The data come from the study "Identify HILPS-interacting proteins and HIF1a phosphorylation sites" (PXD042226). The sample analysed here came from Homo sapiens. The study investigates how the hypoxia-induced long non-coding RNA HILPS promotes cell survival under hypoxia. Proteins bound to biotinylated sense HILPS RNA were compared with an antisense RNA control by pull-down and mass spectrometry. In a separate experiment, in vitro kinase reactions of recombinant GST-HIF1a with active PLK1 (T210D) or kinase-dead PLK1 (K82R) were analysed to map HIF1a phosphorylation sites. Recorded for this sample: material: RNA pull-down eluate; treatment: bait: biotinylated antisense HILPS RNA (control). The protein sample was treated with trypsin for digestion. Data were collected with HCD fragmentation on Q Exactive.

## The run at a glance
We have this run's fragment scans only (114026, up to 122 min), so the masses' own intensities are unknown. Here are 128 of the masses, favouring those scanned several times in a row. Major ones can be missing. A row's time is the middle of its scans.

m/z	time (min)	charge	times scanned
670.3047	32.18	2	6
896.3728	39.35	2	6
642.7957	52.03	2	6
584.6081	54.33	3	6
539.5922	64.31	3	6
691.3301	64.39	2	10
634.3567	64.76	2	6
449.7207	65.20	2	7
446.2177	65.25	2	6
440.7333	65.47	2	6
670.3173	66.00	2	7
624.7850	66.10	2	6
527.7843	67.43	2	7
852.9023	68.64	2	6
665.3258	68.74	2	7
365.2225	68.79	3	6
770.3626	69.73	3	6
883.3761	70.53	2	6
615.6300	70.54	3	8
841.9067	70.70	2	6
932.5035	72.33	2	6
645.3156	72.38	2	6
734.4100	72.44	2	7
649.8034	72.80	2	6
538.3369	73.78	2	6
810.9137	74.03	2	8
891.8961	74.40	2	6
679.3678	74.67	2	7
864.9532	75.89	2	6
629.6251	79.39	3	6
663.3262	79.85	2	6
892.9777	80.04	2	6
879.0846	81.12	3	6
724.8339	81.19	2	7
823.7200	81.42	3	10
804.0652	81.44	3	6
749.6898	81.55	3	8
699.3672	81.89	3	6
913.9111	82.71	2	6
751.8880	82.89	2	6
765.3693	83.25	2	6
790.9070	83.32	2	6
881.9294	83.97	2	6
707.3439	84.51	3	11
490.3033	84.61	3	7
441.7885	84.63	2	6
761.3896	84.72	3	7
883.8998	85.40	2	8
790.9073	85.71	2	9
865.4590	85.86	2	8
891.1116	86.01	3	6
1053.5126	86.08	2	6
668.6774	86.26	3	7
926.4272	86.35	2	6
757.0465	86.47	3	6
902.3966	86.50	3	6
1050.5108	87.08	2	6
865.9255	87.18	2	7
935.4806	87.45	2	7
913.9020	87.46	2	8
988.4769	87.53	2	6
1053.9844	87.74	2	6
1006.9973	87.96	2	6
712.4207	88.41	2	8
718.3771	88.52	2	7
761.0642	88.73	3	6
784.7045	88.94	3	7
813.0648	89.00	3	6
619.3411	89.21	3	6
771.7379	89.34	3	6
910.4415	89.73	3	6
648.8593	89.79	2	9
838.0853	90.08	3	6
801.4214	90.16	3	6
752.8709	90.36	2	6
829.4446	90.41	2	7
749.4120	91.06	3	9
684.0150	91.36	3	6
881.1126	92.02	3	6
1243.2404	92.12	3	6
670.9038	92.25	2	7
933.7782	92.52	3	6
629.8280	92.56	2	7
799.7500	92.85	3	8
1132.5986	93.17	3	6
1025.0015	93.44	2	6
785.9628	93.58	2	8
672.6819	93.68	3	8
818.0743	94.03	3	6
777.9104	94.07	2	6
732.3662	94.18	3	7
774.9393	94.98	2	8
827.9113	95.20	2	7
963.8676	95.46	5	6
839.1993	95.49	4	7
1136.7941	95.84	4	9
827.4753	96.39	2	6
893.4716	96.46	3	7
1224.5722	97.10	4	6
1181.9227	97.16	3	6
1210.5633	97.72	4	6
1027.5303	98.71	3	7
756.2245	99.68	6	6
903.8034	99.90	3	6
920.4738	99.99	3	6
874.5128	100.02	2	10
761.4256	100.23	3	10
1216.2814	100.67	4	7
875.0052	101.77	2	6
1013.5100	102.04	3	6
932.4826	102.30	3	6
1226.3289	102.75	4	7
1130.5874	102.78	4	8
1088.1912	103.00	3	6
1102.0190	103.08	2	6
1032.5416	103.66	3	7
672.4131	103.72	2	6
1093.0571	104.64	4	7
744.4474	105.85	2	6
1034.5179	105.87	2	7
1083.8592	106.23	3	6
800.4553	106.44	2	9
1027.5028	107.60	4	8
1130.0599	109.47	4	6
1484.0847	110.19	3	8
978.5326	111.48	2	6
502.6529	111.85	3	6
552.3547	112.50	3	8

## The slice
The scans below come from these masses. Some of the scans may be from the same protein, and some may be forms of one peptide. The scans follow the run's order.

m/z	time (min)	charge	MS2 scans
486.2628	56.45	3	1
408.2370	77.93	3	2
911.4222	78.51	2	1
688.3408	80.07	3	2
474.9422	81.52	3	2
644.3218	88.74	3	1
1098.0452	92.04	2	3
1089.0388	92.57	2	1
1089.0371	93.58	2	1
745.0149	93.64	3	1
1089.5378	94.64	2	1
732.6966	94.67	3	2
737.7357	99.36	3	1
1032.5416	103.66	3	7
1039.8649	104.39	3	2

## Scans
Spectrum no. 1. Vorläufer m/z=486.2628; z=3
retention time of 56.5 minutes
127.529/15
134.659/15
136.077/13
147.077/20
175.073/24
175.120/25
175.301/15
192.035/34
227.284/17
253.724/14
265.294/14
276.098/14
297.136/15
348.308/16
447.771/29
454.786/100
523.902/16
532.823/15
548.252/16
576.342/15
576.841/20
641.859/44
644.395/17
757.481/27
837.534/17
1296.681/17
Peak assignments: 641.859 [y11++], 447.771 [y7++], 757.481 [y6+], 175.120 [y1+], 175.073 [b2+], 576.841 [y10++ M+1], 147.077 [a2+], 644.395 [y5+], 576.342 [y10++], 532.823 [y9++]
Match: SSMSGLHLVK[+57.0215]QGR
Est. probability: 70%
Close rivals: other 30%
Protein: Acetyl-CoA carboxylase 1 (ACACA, Q13085), if the peptide is right

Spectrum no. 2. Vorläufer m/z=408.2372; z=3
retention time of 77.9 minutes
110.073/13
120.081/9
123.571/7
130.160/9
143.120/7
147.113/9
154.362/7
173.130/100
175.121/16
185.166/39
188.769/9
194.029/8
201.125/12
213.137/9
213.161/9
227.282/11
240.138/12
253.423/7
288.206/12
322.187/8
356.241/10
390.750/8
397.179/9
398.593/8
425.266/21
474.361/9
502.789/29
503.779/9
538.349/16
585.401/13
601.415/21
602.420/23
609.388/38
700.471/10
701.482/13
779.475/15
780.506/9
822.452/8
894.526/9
Peak assignments: 173.130 [a2+], 609.388 [y5+], 502.789 [y9-H2O++], 425.266 [y3+], 538.349 [y4+], 175.121 [y1+], 110.073 [Imm-H], 288.206 [y2+], 201.125 [b2+], 894.526 [y8+], 213.137 [y3++], 322.187 [ALH internal]
Match: SLQDGLALHIR
Est. probability: 99%
Protein: Acetyl-CoA carboxylase 1 (ACACA, Q13085)

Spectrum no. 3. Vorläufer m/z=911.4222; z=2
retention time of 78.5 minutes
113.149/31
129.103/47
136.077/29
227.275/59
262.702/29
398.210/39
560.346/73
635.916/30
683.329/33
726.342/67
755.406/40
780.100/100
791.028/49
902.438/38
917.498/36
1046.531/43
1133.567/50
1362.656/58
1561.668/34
Peak assignments: 560.346 [y5+], 1362.656 [y12+], 1133.567 [y10+], 129.103 [y1-H2O+], 1046.531 [y9+], 917.498 [y8+], 1561.668 [y14-NH3+]
Match: GSVSEDNSEDEISNLVK
Est. probability: 90%
Protein: Acetyl-CoA carboxylase 1 (ACACA, Q13085)

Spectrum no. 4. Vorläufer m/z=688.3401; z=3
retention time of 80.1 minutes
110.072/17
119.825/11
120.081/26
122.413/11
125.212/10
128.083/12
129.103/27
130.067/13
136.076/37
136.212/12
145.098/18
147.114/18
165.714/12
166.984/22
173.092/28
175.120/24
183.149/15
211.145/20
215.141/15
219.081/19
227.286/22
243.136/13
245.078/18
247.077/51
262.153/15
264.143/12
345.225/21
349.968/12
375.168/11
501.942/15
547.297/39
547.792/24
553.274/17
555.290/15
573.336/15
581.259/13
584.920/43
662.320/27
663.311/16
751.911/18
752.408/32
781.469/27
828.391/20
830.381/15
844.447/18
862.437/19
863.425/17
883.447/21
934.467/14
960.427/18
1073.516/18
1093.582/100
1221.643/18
Peak assignments: 1093.582 [y9+], 247.077 [b2+], 547.297 [y9++], 752.408 [y13++ M+1], 175.120 [y1+], 883.447 [y7+], 219.081 [a2+], 751.911 [y13++], 1221.643 [y10+], 110.072 [Imm-H], 262.153 [y2+], 264.143 [y4++]
Match: MDEPSPLAQPLELNQHSR isolated at M+1
Est. probability: 70%
Close rivals: MDEPSPLAQ[+0.9840]PLELNQHSR 20%
Deamidation and a 13C precursor both add about 1 Da.
Protein: Acetyl-CoA carboxylase 1 (ACACA, Q13085)

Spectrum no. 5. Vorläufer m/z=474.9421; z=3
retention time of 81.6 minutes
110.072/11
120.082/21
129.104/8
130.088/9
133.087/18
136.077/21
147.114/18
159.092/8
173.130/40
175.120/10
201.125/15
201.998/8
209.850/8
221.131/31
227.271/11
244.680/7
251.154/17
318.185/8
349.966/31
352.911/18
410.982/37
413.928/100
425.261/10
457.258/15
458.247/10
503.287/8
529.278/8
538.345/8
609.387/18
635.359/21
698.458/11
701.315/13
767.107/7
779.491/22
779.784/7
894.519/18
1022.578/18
Relative to scan 2, the neutral mass is about 200.11 Da heavier. The peaks in common include that scan's y1+, y3+, y4+, y5+ and y8+.
Peak assignments: 173.130 [a2+], 779.491 [y7+], 609.387 [y5+], 1022.578 [y9+], 894.519 [y8+], 201.125 [b2+], 110.072 [Imm-H], 425.261 [y3+], 175.120 [y1+], 538.345 [y4+], 503.287 [y9-NH3++]
Match: ISSLQDGLALHIR
Est. probability: 99%
Protein: Acetyl-CoA carboxylase 1 (ACACA, Q13085)

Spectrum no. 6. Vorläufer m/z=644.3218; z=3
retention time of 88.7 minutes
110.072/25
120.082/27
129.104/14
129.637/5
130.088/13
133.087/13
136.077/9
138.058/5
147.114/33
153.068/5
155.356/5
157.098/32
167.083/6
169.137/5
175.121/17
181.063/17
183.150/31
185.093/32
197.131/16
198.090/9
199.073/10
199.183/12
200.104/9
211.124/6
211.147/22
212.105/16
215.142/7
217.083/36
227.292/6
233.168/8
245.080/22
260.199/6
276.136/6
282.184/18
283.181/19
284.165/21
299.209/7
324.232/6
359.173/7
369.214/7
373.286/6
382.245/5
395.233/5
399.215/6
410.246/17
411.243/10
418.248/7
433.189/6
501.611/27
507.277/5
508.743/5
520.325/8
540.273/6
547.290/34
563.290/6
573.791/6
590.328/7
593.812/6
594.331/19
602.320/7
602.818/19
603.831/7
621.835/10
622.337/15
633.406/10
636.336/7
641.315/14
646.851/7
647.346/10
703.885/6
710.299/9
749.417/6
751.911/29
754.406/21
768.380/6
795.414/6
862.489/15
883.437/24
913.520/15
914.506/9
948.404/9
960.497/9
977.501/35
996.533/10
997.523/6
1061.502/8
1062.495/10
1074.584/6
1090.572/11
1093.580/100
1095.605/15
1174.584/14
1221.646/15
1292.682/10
Peak assignments: 1093.580 [y9+], 217.083 [a2+], 547.290 [y9++], 751.911 [y13++], 110.072 [Imm-H], 883.437 [y7+], 245.080 [b2+], 754.406 [y6+], 594.331 [PSPLAQ internal], 602.818 [y10-NH3++], 282.184 [PLA internal], 410.246 [PLAQ internal], 175.121 [y1+], 1221.646 [y10+], 641.315 [y5+], 1292.682 [y11+], 996.533 [y8+], 646.851 [y11++], 602.320 [y10-H2O++], 369.214 [SPLA internal], 399.215 [y3+], 795.414 [y14++], 395.233 [PSPL internal]
Match: DEPSPLAQPLELNQHSR
Est. probability: 90%
Protein: Acetyl-CoA carboxylase 1 (ACACA, Q13085)

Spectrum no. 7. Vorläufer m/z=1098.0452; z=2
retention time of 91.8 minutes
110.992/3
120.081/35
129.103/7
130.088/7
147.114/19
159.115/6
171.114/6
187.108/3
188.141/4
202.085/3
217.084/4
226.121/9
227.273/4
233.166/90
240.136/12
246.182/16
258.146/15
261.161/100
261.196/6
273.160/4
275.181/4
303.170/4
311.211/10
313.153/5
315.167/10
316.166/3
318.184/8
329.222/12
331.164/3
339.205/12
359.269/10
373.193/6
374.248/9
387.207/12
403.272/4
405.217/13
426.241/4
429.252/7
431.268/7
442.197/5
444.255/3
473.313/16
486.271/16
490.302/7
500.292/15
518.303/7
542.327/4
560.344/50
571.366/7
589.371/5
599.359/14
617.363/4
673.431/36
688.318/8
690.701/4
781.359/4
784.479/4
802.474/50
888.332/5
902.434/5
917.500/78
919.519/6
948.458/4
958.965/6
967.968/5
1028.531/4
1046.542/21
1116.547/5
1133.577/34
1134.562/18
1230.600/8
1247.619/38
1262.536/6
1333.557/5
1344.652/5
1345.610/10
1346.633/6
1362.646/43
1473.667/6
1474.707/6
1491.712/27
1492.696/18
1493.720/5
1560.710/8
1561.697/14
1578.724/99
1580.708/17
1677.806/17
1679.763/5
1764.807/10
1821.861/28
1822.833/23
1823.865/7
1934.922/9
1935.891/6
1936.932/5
Relative to scan 3, this peptide measures about 373.25 Da heavier. Shared peaks include scan 3's y5+, y8+, y9+, y10+ and y12+.
Peak assignments: 261.161 [b2+], 1578.724 [y14+], 233.166 [a2+], 917.500 [y8+], 560.344 [y5+], 802.474 [y7+], 1362.646 [y12+], 1247.619 [y11+], 673.431 [y6+], 120.081 [Imm-F], 1133.577 [y10+], 1821.861 [y17+], 1491.712 [y13+], 1046.542 [y9+], 147.114 [y1+], 1677.806 [y15+], 246.182 [y2+], 473.313 [y4+], 258.146 [IGS internal], 500.292 [b5-H2O+], 1561.697 [y14-NH3+], 599.359 [b6-H2O+], 240.136 [IGS-H2O internal], 359.269 [y3+], 1764.807 [y16+], 315.167 [ISN internal], 1345.610 [y12-NH3+], 374.248 [b3+], 1934.922 [y18+], 1560.710 [y14-H2O+], 1230.600 [y11-NH3+], 129.103 [y1-H2O+], 518.303 [b5+], 130.088 [y1-NH3+], 490.302 [a5+], 431.268 [b4+], 958.965 [y18-H2O++], 171.114 [IG internal], 1473.667 [y13-H2O+], 159.115 [SV-CO internal], 967.968 [y18++], 1344.652 [y12-H2O+], 902.434 [y17-H2O++], 589.371 [a6+], 1116.547 [y10-NH3+], 403.272 [a4+], 542.327 [y5-H2O+], 217.084 [SE internal], 617.363 [b6+], 1028.531 [y9-H2O+], 781.359 [y14-NH3++], 331.164 [GSVS internal], 202.085 [NS internal], 187.108 [SV internal]
Match: FIIGSVSEDNSEDEISNLVK
Est. probability: 99%
Protein: Acetyl-CoA carboxylase 1 (ACACA, Q13085)

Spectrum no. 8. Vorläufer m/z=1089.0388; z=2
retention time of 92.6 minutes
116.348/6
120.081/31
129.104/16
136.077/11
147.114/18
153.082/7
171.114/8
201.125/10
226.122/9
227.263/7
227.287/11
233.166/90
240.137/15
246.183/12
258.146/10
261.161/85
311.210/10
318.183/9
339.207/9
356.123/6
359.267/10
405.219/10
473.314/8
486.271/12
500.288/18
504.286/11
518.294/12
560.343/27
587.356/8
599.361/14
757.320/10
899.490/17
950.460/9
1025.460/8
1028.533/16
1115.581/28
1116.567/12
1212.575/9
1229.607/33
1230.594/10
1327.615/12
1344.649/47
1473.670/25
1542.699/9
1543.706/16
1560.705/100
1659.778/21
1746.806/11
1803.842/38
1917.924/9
Compared with scan 7, the neutral mass is about 18.01 Da lighter. Shared peaks include that scan's b2+, b5+, y1+, y2+, y3+, y4+ and y5+. Shifted by that mass: scan 7's y8+ to 899.490, y9+ to 1028.533, y10+ to 1115.581, y11+ to 1229.607, y12+ to 1344.649.
Peak assignments: 1560.705 [y14+], 233.166 [a2+], 261.161 [b2+], 1344.649 [y12+], 1803.842 [y17+], 1229.607 [y11+], 120.081 [Imm-F], 1115.581 [y10+], 560.343 [y5+], 1473.670 [y13+], 1659.778 [y15+], 147.114 [y1+], 500.288 [b5-H2O+], 899.490 [y8+], 1028.533 [y9+], 1543.706 [y14-NH3+], 129.104 [y1-H2O+], 240.137 [IGS-H2O internal], 599.361 [b6-H2O+], 246.183 [y2+], 1327.615 [y12-NH3+], 518.294 [b5+], 1746.806 [y16+], 359.267 [y3+], 258.146 [IGS internal], 201.125 [IS internal], 1542.699 [y14-H2O+], 950.460 [y18-NH3++], 1212.575 [y11-NH3+], 171.114 [IG internal], 473.314 [y4+]
Match: FIIGSVSEDNSED[-18.0106]EISNLVK
Est. probability: 70%
Close rivals: FIIGSVSEDNSEDE[-18.0106]ISNLVK 15%; other 15%
Localization is not certain.
Protein: Acetyl-CoA carboxylase 1 (ACACA, Q13085)

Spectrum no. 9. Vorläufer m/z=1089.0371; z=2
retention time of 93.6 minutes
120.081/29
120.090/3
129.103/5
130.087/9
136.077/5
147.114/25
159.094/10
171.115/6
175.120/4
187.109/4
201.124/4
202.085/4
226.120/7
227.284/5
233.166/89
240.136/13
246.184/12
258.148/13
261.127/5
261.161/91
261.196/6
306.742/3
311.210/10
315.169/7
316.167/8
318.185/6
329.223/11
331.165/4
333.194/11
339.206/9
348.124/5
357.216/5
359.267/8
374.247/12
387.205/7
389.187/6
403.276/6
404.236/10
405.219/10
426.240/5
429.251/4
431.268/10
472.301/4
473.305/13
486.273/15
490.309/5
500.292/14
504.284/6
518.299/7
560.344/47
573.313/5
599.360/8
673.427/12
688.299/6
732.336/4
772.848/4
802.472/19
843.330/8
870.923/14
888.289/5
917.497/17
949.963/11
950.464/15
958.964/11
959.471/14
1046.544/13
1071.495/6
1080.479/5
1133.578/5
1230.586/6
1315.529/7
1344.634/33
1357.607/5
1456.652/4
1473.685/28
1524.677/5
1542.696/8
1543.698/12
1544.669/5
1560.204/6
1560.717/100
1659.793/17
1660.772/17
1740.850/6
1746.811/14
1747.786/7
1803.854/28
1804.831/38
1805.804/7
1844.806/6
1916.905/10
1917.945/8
Compared with scan 7, this peptide measures about 18.02 Da lighter. The peaks in common include scan 7's y3+, y4+, y5+, y6+, y7+, y8+, y9+ and y10+. Shifted by that mass: that scan's y12+ to 1344.634, y13+ to 1473.685, y14+ to 1560.717, y15+ to 1659.793, y16+ to 1746.811.
Peak assignments: 1560.717 [y14+], 261.161 [b2+], 233.166 [a2+], 560.344 [y5+], 1344.634 [y12+], 120.081 [Imm-F], 1473.685 [y13+], 1803.854 [y17+], 147.114 [y1+], 802.472 [y7+], 917.497 [y8+], 1659.793 [y15+], 950.464 [y18-NH3++], 1746.811 [y16+], 500.292 [b5-H2O+], 959.471 [y18++ M+1], 1046.544 [y9+], 473.305 [y4+], 240.136 [IGS-H2O internal], 258.148 [IGS internal], 246.184 [y2+], 1543.698 [y14-NH3+], 374.247 [b3+], 673.427 [y6+], 949.963 [y18-H2O++], 958.964 [y18++], 431.268 [b4+], 1916.905 [y18+], 130.087 [y1-NH3+], 599.360 [b6-H2O+], 359.267 [y3+], 1542.696 [y14-H2O+], 518.299 [b5+], 315.169 [ISN internal], 171.115 [IG internal], 1230.586 [y11-NH3+], 403.276 [a4+], 1357.607 [b13-H2O+], 1133.578 [y10+], 129.103 [y1-H2O+], 490.309 [a5+], 357.216 [IGSV internal], 1456.652 [y13-NH3+], 202.085 [NS internal], 187.109 [SV internal], 331.165 [GSVS internal], 201.124 [IS internal]
Match: FIIGSVSED[-18.0106]NSEDEISNLVK
Est. probability: 90%
Protein: Acetyl-CoA carboxylase 1 (ACACA, Q13085)

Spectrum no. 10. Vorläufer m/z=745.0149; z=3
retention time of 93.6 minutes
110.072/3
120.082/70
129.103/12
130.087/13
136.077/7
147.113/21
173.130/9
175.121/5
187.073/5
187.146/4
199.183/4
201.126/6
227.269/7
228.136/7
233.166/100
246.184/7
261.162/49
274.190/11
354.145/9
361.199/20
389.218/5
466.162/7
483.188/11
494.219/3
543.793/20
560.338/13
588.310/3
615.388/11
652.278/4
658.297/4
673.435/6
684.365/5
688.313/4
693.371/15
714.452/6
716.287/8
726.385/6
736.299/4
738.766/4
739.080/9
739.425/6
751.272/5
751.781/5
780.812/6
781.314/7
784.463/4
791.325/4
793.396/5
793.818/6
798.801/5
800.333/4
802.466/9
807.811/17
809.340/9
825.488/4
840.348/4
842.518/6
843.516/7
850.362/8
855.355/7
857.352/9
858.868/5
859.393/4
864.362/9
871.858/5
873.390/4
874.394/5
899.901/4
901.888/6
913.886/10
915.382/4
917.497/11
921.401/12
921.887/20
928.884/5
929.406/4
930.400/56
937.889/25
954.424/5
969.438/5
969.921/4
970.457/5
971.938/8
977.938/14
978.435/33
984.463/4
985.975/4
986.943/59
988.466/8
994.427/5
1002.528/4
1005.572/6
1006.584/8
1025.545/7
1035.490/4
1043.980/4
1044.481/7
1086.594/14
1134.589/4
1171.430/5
Peak assignments: 233.166 [a2+], 120.082 [Imm-F], 986.943 [y18++], 930.400 [y17++], 261.162 [b2+], 978.435 [y18-NH3++], 147.113 [y1+], 921.887 [y17-NH3++], 977.938 [y18-H2O++], 560.338 [y5+], 130.087 [y1-NH3+], 129.103 [y1-H2O+], 921.401 [y17-H2O++], 917.497 [y8+], 802.466 [y7+], 173.130 [IS-CO internal], 246.184 [y2+], 228.136 [NL internal], 201.126 [IS internal], 901.888 [y16++], 673.435 [y6+], 800.333 [y14-NH3++], 658.297 [y18+++], 784.463 [y7-H2O+]
Match: FIIGSVSEDNSEDEISNLVK with a calcium ion in place of two protons (+37.947 Da); the site is not settled
Est. probability: 40%
Close rivals: other 60%
Protein: Acetyl-CoA carboxylase 1 (ACACA, Q13085), if the peptide is right

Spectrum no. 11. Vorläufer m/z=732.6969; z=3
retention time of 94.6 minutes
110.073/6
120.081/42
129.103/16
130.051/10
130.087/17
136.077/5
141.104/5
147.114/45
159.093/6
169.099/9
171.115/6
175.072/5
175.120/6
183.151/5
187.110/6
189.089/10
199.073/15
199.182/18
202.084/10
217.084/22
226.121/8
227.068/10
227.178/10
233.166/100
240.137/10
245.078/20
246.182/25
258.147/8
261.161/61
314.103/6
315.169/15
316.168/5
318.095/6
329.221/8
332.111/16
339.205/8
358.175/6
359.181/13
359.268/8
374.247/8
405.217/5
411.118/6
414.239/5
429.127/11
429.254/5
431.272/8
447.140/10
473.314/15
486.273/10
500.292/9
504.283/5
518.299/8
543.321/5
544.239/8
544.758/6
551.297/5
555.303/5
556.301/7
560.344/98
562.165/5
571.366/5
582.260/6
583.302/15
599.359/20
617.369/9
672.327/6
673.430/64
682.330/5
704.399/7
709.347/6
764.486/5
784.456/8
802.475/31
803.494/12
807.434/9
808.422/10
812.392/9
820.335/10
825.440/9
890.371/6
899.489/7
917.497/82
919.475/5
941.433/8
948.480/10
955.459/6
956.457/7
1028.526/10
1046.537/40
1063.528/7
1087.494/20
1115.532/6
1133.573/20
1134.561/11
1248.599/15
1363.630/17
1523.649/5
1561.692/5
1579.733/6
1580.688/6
Compared with scan 7, this peptide measures about 0.99 Da heavier. Recurring here: that scan's y3+, y4+, y5+, y6+, y7+, y8+, y9+ and y10+. Shifted by that mass: that scan's y11+ to 1248.599, y12+ to 1363.630, y14+ to 1579.733.
Peak assignments: 233.166 [a2+], 560.344 [y5+], 917.497 [y8+], 673.430 [y6+], 261.161 [b2+], 147.114 [y1+], 120.081 [Imm-F], 1046.537 [y9+], 802.475 [y7+], 246.182 [y2+], 217.084 [SE internal], 245.078 [ED internal], 1133.573 [y10+], 599.359 [b6-H2O+], 199.182 [II-CO internal], 130.087 [y1-NH3+], 1363.630 [y12+], 332.111 [SED internal], 129.103 [y1-H2O+], 1248.599 [y11+], 473.314 [y4+], 199.073 [SE-H2O internal], 315.169 [ISN internal], 202.084 [SN internal], 948.480 [b9+], 447.140 [SEDN[+0.9840] internal], 240.137 [IGS-H2O internal], 227.068 [ED-H2O internal], 189.089 [SE-CO internal], 227.178 [II internal], 1028.526 [y9-H2O+], 169.099 [SV-H2O internal], 500.292 [b5-H2O+], 617.369 [b6+], 258.147 [IGS internal], 518.299 [b5+], 359.268 [y3+], 374.247 [b3+], 784.456 [y7-H2O+], 431.272 [b4+], 899.489 [y8-H2O+], 704.399 [b7+], 171.115 [IG internal], 187.110 [SV internal], 318.095 [DN[+0.9840]S internal], 1579.733 [y14+], 1561.692 [y14-H2O+], 1523.649 [b14+], 682.330 [y12++], 543.321 [y5-NH3+], 414.239 [SNLV internal]
Match: FIIGSVSEDN[+0.9840]SEDEISNLVK
Est. probability: 95%
Protein: Acetyl-CoA carboxylase 1 (ACACA, Q13085)

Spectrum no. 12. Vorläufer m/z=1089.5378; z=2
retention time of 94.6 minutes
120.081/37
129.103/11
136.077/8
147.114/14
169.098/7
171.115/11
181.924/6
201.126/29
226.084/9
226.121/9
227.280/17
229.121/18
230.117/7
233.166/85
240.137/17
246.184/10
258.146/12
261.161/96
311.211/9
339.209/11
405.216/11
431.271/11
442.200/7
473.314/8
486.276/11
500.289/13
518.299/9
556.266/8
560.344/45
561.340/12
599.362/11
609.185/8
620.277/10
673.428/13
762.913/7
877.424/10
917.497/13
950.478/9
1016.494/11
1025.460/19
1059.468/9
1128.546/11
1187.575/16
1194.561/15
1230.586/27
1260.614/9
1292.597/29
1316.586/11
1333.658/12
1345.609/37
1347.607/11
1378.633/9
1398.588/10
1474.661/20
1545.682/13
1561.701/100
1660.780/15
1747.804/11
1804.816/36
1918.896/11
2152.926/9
Relative to scan 7, this peptide measures about 17.01 Da lighter. Recurring here: scan 7's b4+, b5+, y1+, y2+, y4+, y5+, y6+ and y8+. Moved by the same mass: that scan's y11+ to 1230.586, y12+ to 1345.609, y14+ to 1561.701, y15+ to 1660.780, y16+ to 1747.804.
Peak assignments: 1561.701 [y14+], 261.161 [b2+], 233.166 [a2+], 560.344 [y5+], 1345.609 [y12+], 120.081 [Imm-F], 1804.816 [y17+], 201.126 [IS internal], 1230.586 [y11+], 1474.661 [y13+], 240.137 [IGS-H2O internal], 1660.780 [y15+], 147.114 [y1+], 500.289 [b5-H2O+], 673.428 [y6+], 917.497 [y8+], 258.146 [IGS internal], 599.362 [b6-H2O+], 431.271 [b4+], 129.103 [y1-H2O+], 171.115 [IG internal], 1747.804 [y16+], 246.184 [y2+], 518.299 [b5+], 473.314 [y4+]
Match: FIIGSVSEDN[-17.0265]SEDEISNLVK
Est. probability: 70%
Close rivals: other 30%
Protein: Acetyl-CoA carboxylase 1 (ACACA, Q13085), if the peptide is right

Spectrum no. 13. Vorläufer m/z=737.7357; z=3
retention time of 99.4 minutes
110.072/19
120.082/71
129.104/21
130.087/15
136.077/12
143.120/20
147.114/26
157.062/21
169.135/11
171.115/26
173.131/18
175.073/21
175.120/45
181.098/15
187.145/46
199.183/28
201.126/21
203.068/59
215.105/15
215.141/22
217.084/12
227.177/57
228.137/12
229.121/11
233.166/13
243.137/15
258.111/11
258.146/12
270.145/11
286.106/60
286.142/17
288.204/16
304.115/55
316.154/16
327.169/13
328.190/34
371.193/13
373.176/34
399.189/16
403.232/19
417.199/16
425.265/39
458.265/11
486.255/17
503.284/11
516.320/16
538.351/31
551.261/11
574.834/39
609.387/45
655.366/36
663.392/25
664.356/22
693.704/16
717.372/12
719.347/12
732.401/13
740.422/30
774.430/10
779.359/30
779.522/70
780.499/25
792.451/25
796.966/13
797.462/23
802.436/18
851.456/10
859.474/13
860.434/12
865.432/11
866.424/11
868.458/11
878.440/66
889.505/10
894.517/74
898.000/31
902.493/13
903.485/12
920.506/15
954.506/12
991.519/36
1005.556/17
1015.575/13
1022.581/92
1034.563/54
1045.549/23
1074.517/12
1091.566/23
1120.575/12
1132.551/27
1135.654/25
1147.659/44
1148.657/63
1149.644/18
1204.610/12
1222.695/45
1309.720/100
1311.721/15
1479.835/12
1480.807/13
Against scan 5, this peptide measures about 788.38 Da heavier. The peaks in common include that scan's y1+, y3+, y4+, y5+, y8+ and y9+.
Peak assignments: 1309.720 [y12+], 1022.581 [y9+], 894.517 [y8+], 286.106 [b3-H2O+], 203.068 [b2+], 304.115 [b3+], 1222.695 [y11+], 175.120 [y1+], 609.387 [y5+], 425.265 [y3+], 655.366 [y12++], 373.176 [SDLG internal], 898.000 [y17++], 538.351 [y4+], 740.422 [y14++], 1135.654 [y10+], 797.462 [y15++ M+1], 175.073 [a2+], 110.072 [Imm-H], 1005.556 [y9-NH3+], 286.142 [DLG internal], 288.204 [y2+], 399.189 [b4-H2O+], 316.154 [LSD internal], 417.199 [b4+], 796.966 [y15++], 1479.835 [y14+], 258.146 [GIS internal], 503.284 [y9-NH3++]
Match: SDTLSDLGISSLQDGLALHIR
Est. probability: 90%
Protein: Acetyl-CoA carboxylase 1 (ACACA, Q13085)

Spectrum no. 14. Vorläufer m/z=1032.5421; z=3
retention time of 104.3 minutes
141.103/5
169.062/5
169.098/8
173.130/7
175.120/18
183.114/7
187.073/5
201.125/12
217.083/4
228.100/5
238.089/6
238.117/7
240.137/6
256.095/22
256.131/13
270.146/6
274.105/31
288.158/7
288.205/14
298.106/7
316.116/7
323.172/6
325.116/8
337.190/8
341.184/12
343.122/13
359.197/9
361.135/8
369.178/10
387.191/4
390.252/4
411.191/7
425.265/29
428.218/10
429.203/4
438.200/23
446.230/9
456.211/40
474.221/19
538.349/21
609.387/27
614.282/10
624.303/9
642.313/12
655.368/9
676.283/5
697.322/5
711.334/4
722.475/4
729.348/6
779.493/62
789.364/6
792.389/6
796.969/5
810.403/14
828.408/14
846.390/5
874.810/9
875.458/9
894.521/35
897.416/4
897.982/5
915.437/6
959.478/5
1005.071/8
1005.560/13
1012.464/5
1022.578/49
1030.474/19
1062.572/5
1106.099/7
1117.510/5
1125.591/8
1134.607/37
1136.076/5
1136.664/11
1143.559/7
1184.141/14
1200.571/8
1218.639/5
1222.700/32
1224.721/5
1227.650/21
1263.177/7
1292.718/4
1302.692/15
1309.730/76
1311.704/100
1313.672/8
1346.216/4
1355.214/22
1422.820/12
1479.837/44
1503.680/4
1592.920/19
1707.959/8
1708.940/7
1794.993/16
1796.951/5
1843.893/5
Compared with scan 13, this peptide measures about 884.42 Da heavier. Recurring here: scan 13's y8+, y9+, y11+, y12+, y12++, y14+, y15++ and y17++.
Peak assignments: 1311.704 [y26++], 1309.730 [y12+], 779.493 [y7+], 1022.578 [y9+], 1479.837 [y14+], 456.211 [b5-H2O+], 1134.607 [y22++], 894.521 [y8+], 1222.700 [y11+], 274.105 [b3+], 425.265 [y3+], 609.387 [y5+], 1355.214 [y27++], 256.095 [b3-H2O+], 1227.650 [y24++], 538.349 [y4+], 474.221 [b5+], 1592.920 [y15+], 175.120 [y1+], 1794.993 [y17+], 1302.692 [y26-H2O++], 828.408 [b9+], 1184.141 [y23++], 810.403 [b9-H2O+], 288.205 [y2+], 256.131 [SPA internal], 1005.560 [y9-NH3+], 201.125 [SL internal], 642.313 [b7+], 1422.820 [y13+], 369.178 [b4-H2O+], 624.303 [b7-H2O+], 446.230 [a5+], 359.197 [a4+], 655.368 [y12++], 361.135 [GSDT internal], 1707.959 [y16+], 1005.071 [y19++], 1125.591 [y22-H2O++], 169.098 [PA internal], 1106.099 [y21++], 288.158 [SLS internal], 1263.177 [y25++], 173.130 [SL-CO internal], 183.114 [SL-H2O internal], 729.348 [b8+], 270.146 [SLS-H2O internal], 796.969 [y15++], 169.062 [b2-H2O+], 187.073 [b2+], 1218.639 [y24-H2O++], 897.982 [y17++], 141.103 [PA-CO internal], 1062.572 [y20++], 722.475 [y6+], 711.334 [b8-H2O+], 1346.216 [y27-H2O++], 217.083 [DT internal], 1292.718 [y12-NH3+], 390.252 [y7++], 387.191 [b4+], 1503.680 [b16+]
Match: EGSLSPASVGSDTLSDLGISSLQDGLALHIR
Est. probability: 99%
Protein: Acetyl-CoA carboxylase 1 (ACACA, Q13085)

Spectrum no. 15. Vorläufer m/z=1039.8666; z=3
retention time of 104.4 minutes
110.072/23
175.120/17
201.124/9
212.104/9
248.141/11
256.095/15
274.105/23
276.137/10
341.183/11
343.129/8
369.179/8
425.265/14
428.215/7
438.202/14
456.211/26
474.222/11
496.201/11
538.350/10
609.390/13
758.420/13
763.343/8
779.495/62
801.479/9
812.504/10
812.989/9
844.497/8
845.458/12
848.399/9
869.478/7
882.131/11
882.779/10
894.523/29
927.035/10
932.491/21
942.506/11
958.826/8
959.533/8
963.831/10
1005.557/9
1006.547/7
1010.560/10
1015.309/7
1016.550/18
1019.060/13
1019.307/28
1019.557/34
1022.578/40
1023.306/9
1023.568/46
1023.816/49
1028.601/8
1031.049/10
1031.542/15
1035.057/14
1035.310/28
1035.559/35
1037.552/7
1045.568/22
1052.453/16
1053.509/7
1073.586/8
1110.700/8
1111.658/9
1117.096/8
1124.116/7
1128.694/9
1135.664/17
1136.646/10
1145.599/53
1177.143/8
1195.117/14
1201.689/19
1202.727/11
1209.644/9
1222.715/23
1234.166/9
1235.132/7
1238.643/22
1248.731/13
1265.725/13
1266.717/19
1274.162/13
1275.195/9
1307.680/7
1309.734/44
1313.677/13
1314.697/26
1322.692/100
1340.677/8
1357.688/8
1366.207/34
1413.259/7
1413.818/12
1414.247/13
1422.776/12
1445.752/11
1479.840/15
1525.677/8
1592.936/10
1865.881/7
Compared with scan 14, the neutral mass is about 21.97 Da heavier. Recurring here: that scan's y4+, y5+, y7+, y8+, y9+, y12+, y14+ and y15+. Shifted by that mass, divided by the ion's charge: scan 14's b16+ to 1525.677, y22++ to 1145.599, y23++ to 1195.117, y24++ to 1238.643, y25++ to 1274.162.
Peak assignments: 1322.692 [y26++], 779.495 [y7+], 1145.599 [y22++], 1309.734 [y12+], 1022.578 [y9+], 1366.207 [y27++], 894.523 [y8+], 456.211 [b5-H2O+], 110.072 [Imm-H], 274.105 [b3+], 1238.643 [y24++], 175.120 [y1+], 1135.664 [y10+], 1479.840 [y14+], 256.095 [b3-H2O+], 425.265 [y3+], 1195.117 [y23++], 609.390 [y5+], 1313.677 [y26-H2O++], 1414.247 [y28-NH3++], 1274.162 [y25++], 474.222 [b5+], 538.350 [y4+], 1592.936 [y15+], 201.124 [SL internal], 1005.557 [y9-NH3+], 369.179 [b4-H2O+], 1525.677 [b16+], 1357.688 [y27-NH3++]
Match: EGSLSPASVGSDTLSDLGISSLQDGLALHIR, carrying a sodium ion in place of a proton (+21.982 Da) at an undetermined site
Est. probability: 90%
Protein: Acetyl-CoA carboxylase 1 (ACACA, Q13085)

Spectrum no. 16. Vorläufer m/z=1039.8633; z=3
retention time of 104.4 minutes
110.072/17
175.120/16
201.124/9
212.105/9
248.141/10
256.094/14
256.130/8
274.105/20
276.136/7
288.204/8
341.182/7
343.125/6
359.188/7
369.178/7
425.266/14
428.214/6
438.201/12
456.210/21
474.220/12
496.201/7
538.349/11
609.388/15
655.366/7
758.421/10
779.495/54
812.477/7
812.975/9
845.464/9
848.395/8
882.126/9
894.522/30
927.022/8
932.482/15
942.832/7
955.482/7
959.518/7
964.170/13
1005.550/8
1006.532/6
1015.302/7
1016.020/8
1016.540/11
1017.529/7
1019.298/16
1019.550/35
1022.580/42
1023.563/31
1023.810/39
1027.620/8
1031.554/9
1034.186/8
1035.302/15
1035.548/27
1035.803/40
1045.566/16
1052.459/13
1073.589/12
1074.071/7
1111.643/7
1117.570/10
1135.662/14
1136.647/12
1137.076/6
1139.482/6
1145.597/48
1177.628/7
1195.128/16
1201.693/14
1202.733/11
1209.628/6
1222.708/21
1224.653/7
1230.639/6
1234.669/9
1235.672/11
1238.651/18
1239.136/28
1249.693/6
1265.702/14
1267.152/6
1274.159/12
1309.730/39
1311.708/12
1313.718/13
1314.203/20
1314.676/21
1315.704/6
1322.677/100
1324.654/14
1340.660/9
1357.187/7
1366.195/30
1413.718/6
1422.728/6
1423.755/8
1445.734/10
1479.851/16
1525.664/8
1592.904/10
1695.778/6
The same precursor as scan 15 and at about the same time. Recurring here: scan 15's y14+, y15+, y22++, y23++, y24++, y25++, y26++ and y27++.
Peak assignments: 1322.677 [y26++], 779.495 [y7+], 1145.597 [y22++], 1022.580 [y9+], 1309.730 [y12+], 894.522 [y8+], 1366.195 [y27++], 1222.708 [y11+], 456.210 [b5-H2O+], 274.105 [b3+], 1238.651 [y24++], 110.072 [Imm-H], 175.120 [y1+], 1195.128 [y23++], 1479.851 [y14+], 609.388 [y5+], 425.266 [y3+], 256.094 [b3-H2O+], 1135.662 [y10+], 474.220 [b5+], 1274.159 [y25++], 538.349 [y4+], 1592.904 [y15+], 845.464 [y16-H2O++], 201.124 [SL internal], 288.204 [y2+], 1525.664 [b16+], 256.130 [SPA internal], 1005.550 [y9-NH3+], 1034.186 [precursor-NH3+++], 369.178 [b4-H2O+], 1357.187 [y27-H2O++], 655.366 [y12++], 1137.076 [y22-NH3++], 1422.728 [y28++], 1695.778 [b18+], 1413.718 [y28-H2O++]
Match: EGSLSPASVGSDTLSDLGISSLQDGLALHIR plus a sodium ion in place of a proton (+21.982 Da), site not determined
Est. probability: 90%
Protein: Acetyl-CoA carboxylase 1 (ACACA, Q13085)

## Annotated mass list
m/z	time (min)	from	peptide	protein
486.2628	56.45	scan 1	SSMSGLHLVK[+57.0215]QGR (uncertain)	ACACA, if the peptide is right
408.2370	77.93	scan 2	SLQDGLALHIR	ACACA
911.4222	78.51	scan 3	GSVSEDNSEDEISNLVK	ACACA
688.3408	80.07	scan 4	MDEPSPLAQPLELNQHSR isolated at M+1 (uncertain)	ACACA
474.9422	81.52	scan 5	ISSLQDGLALHIR	ACACA
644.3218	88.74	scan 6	DEPSPLAQPLELNQHSR	ACACA
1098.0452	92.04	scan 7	FIIGSVSEDNSEDEISNLVK	ACACA
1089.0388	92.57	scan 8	FIIGSVSEDNSED[-18.0106]EISNLVK (site uncertain)	ACACA
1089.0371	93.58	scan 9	FIIGSVSED[-18.0106]NSEDEISNLVK	ACACA
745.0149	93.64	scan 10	FIIGSVSEDNSEDEISNLVK + a calcium ion in place of two protons (+37.947 Da) (site open) (only a guess)	ACACA, if the peptide is right
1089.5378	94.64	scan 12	FIIGSVSEDN[-17.0265]SEDEISNLVK (uncertain)	ACACA, if the peptide is right
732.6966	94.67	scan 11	FIIGSVSEDN[+0.9840]SEDEISNLVK	ACACA
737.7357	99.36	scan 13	SDTLSDLGISSLQDGLALHIR	ACACA
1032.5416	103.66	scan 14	EGSLSPASVGSDTLSDLGISSLQDGLALHIR	ACACA
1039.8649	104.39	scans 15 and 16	EGSLSPASVGSDTLSDLGISSLQDGLALHIR + a sodium ion in place of a proton (+21.982 Da) (site open)	ACACA

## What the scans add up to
- Scans 2, 3, 4, 5, 6, 7, 8, 9, 11, 13, 14, 15 and 16: 8 peptides of Acetyl-CoA carboxylase 1 (ACACA, Q13085). These scans cover residues 1-38 and 46-76 of its 2346 residues. Scans 1, 10 and 12 may belong here too.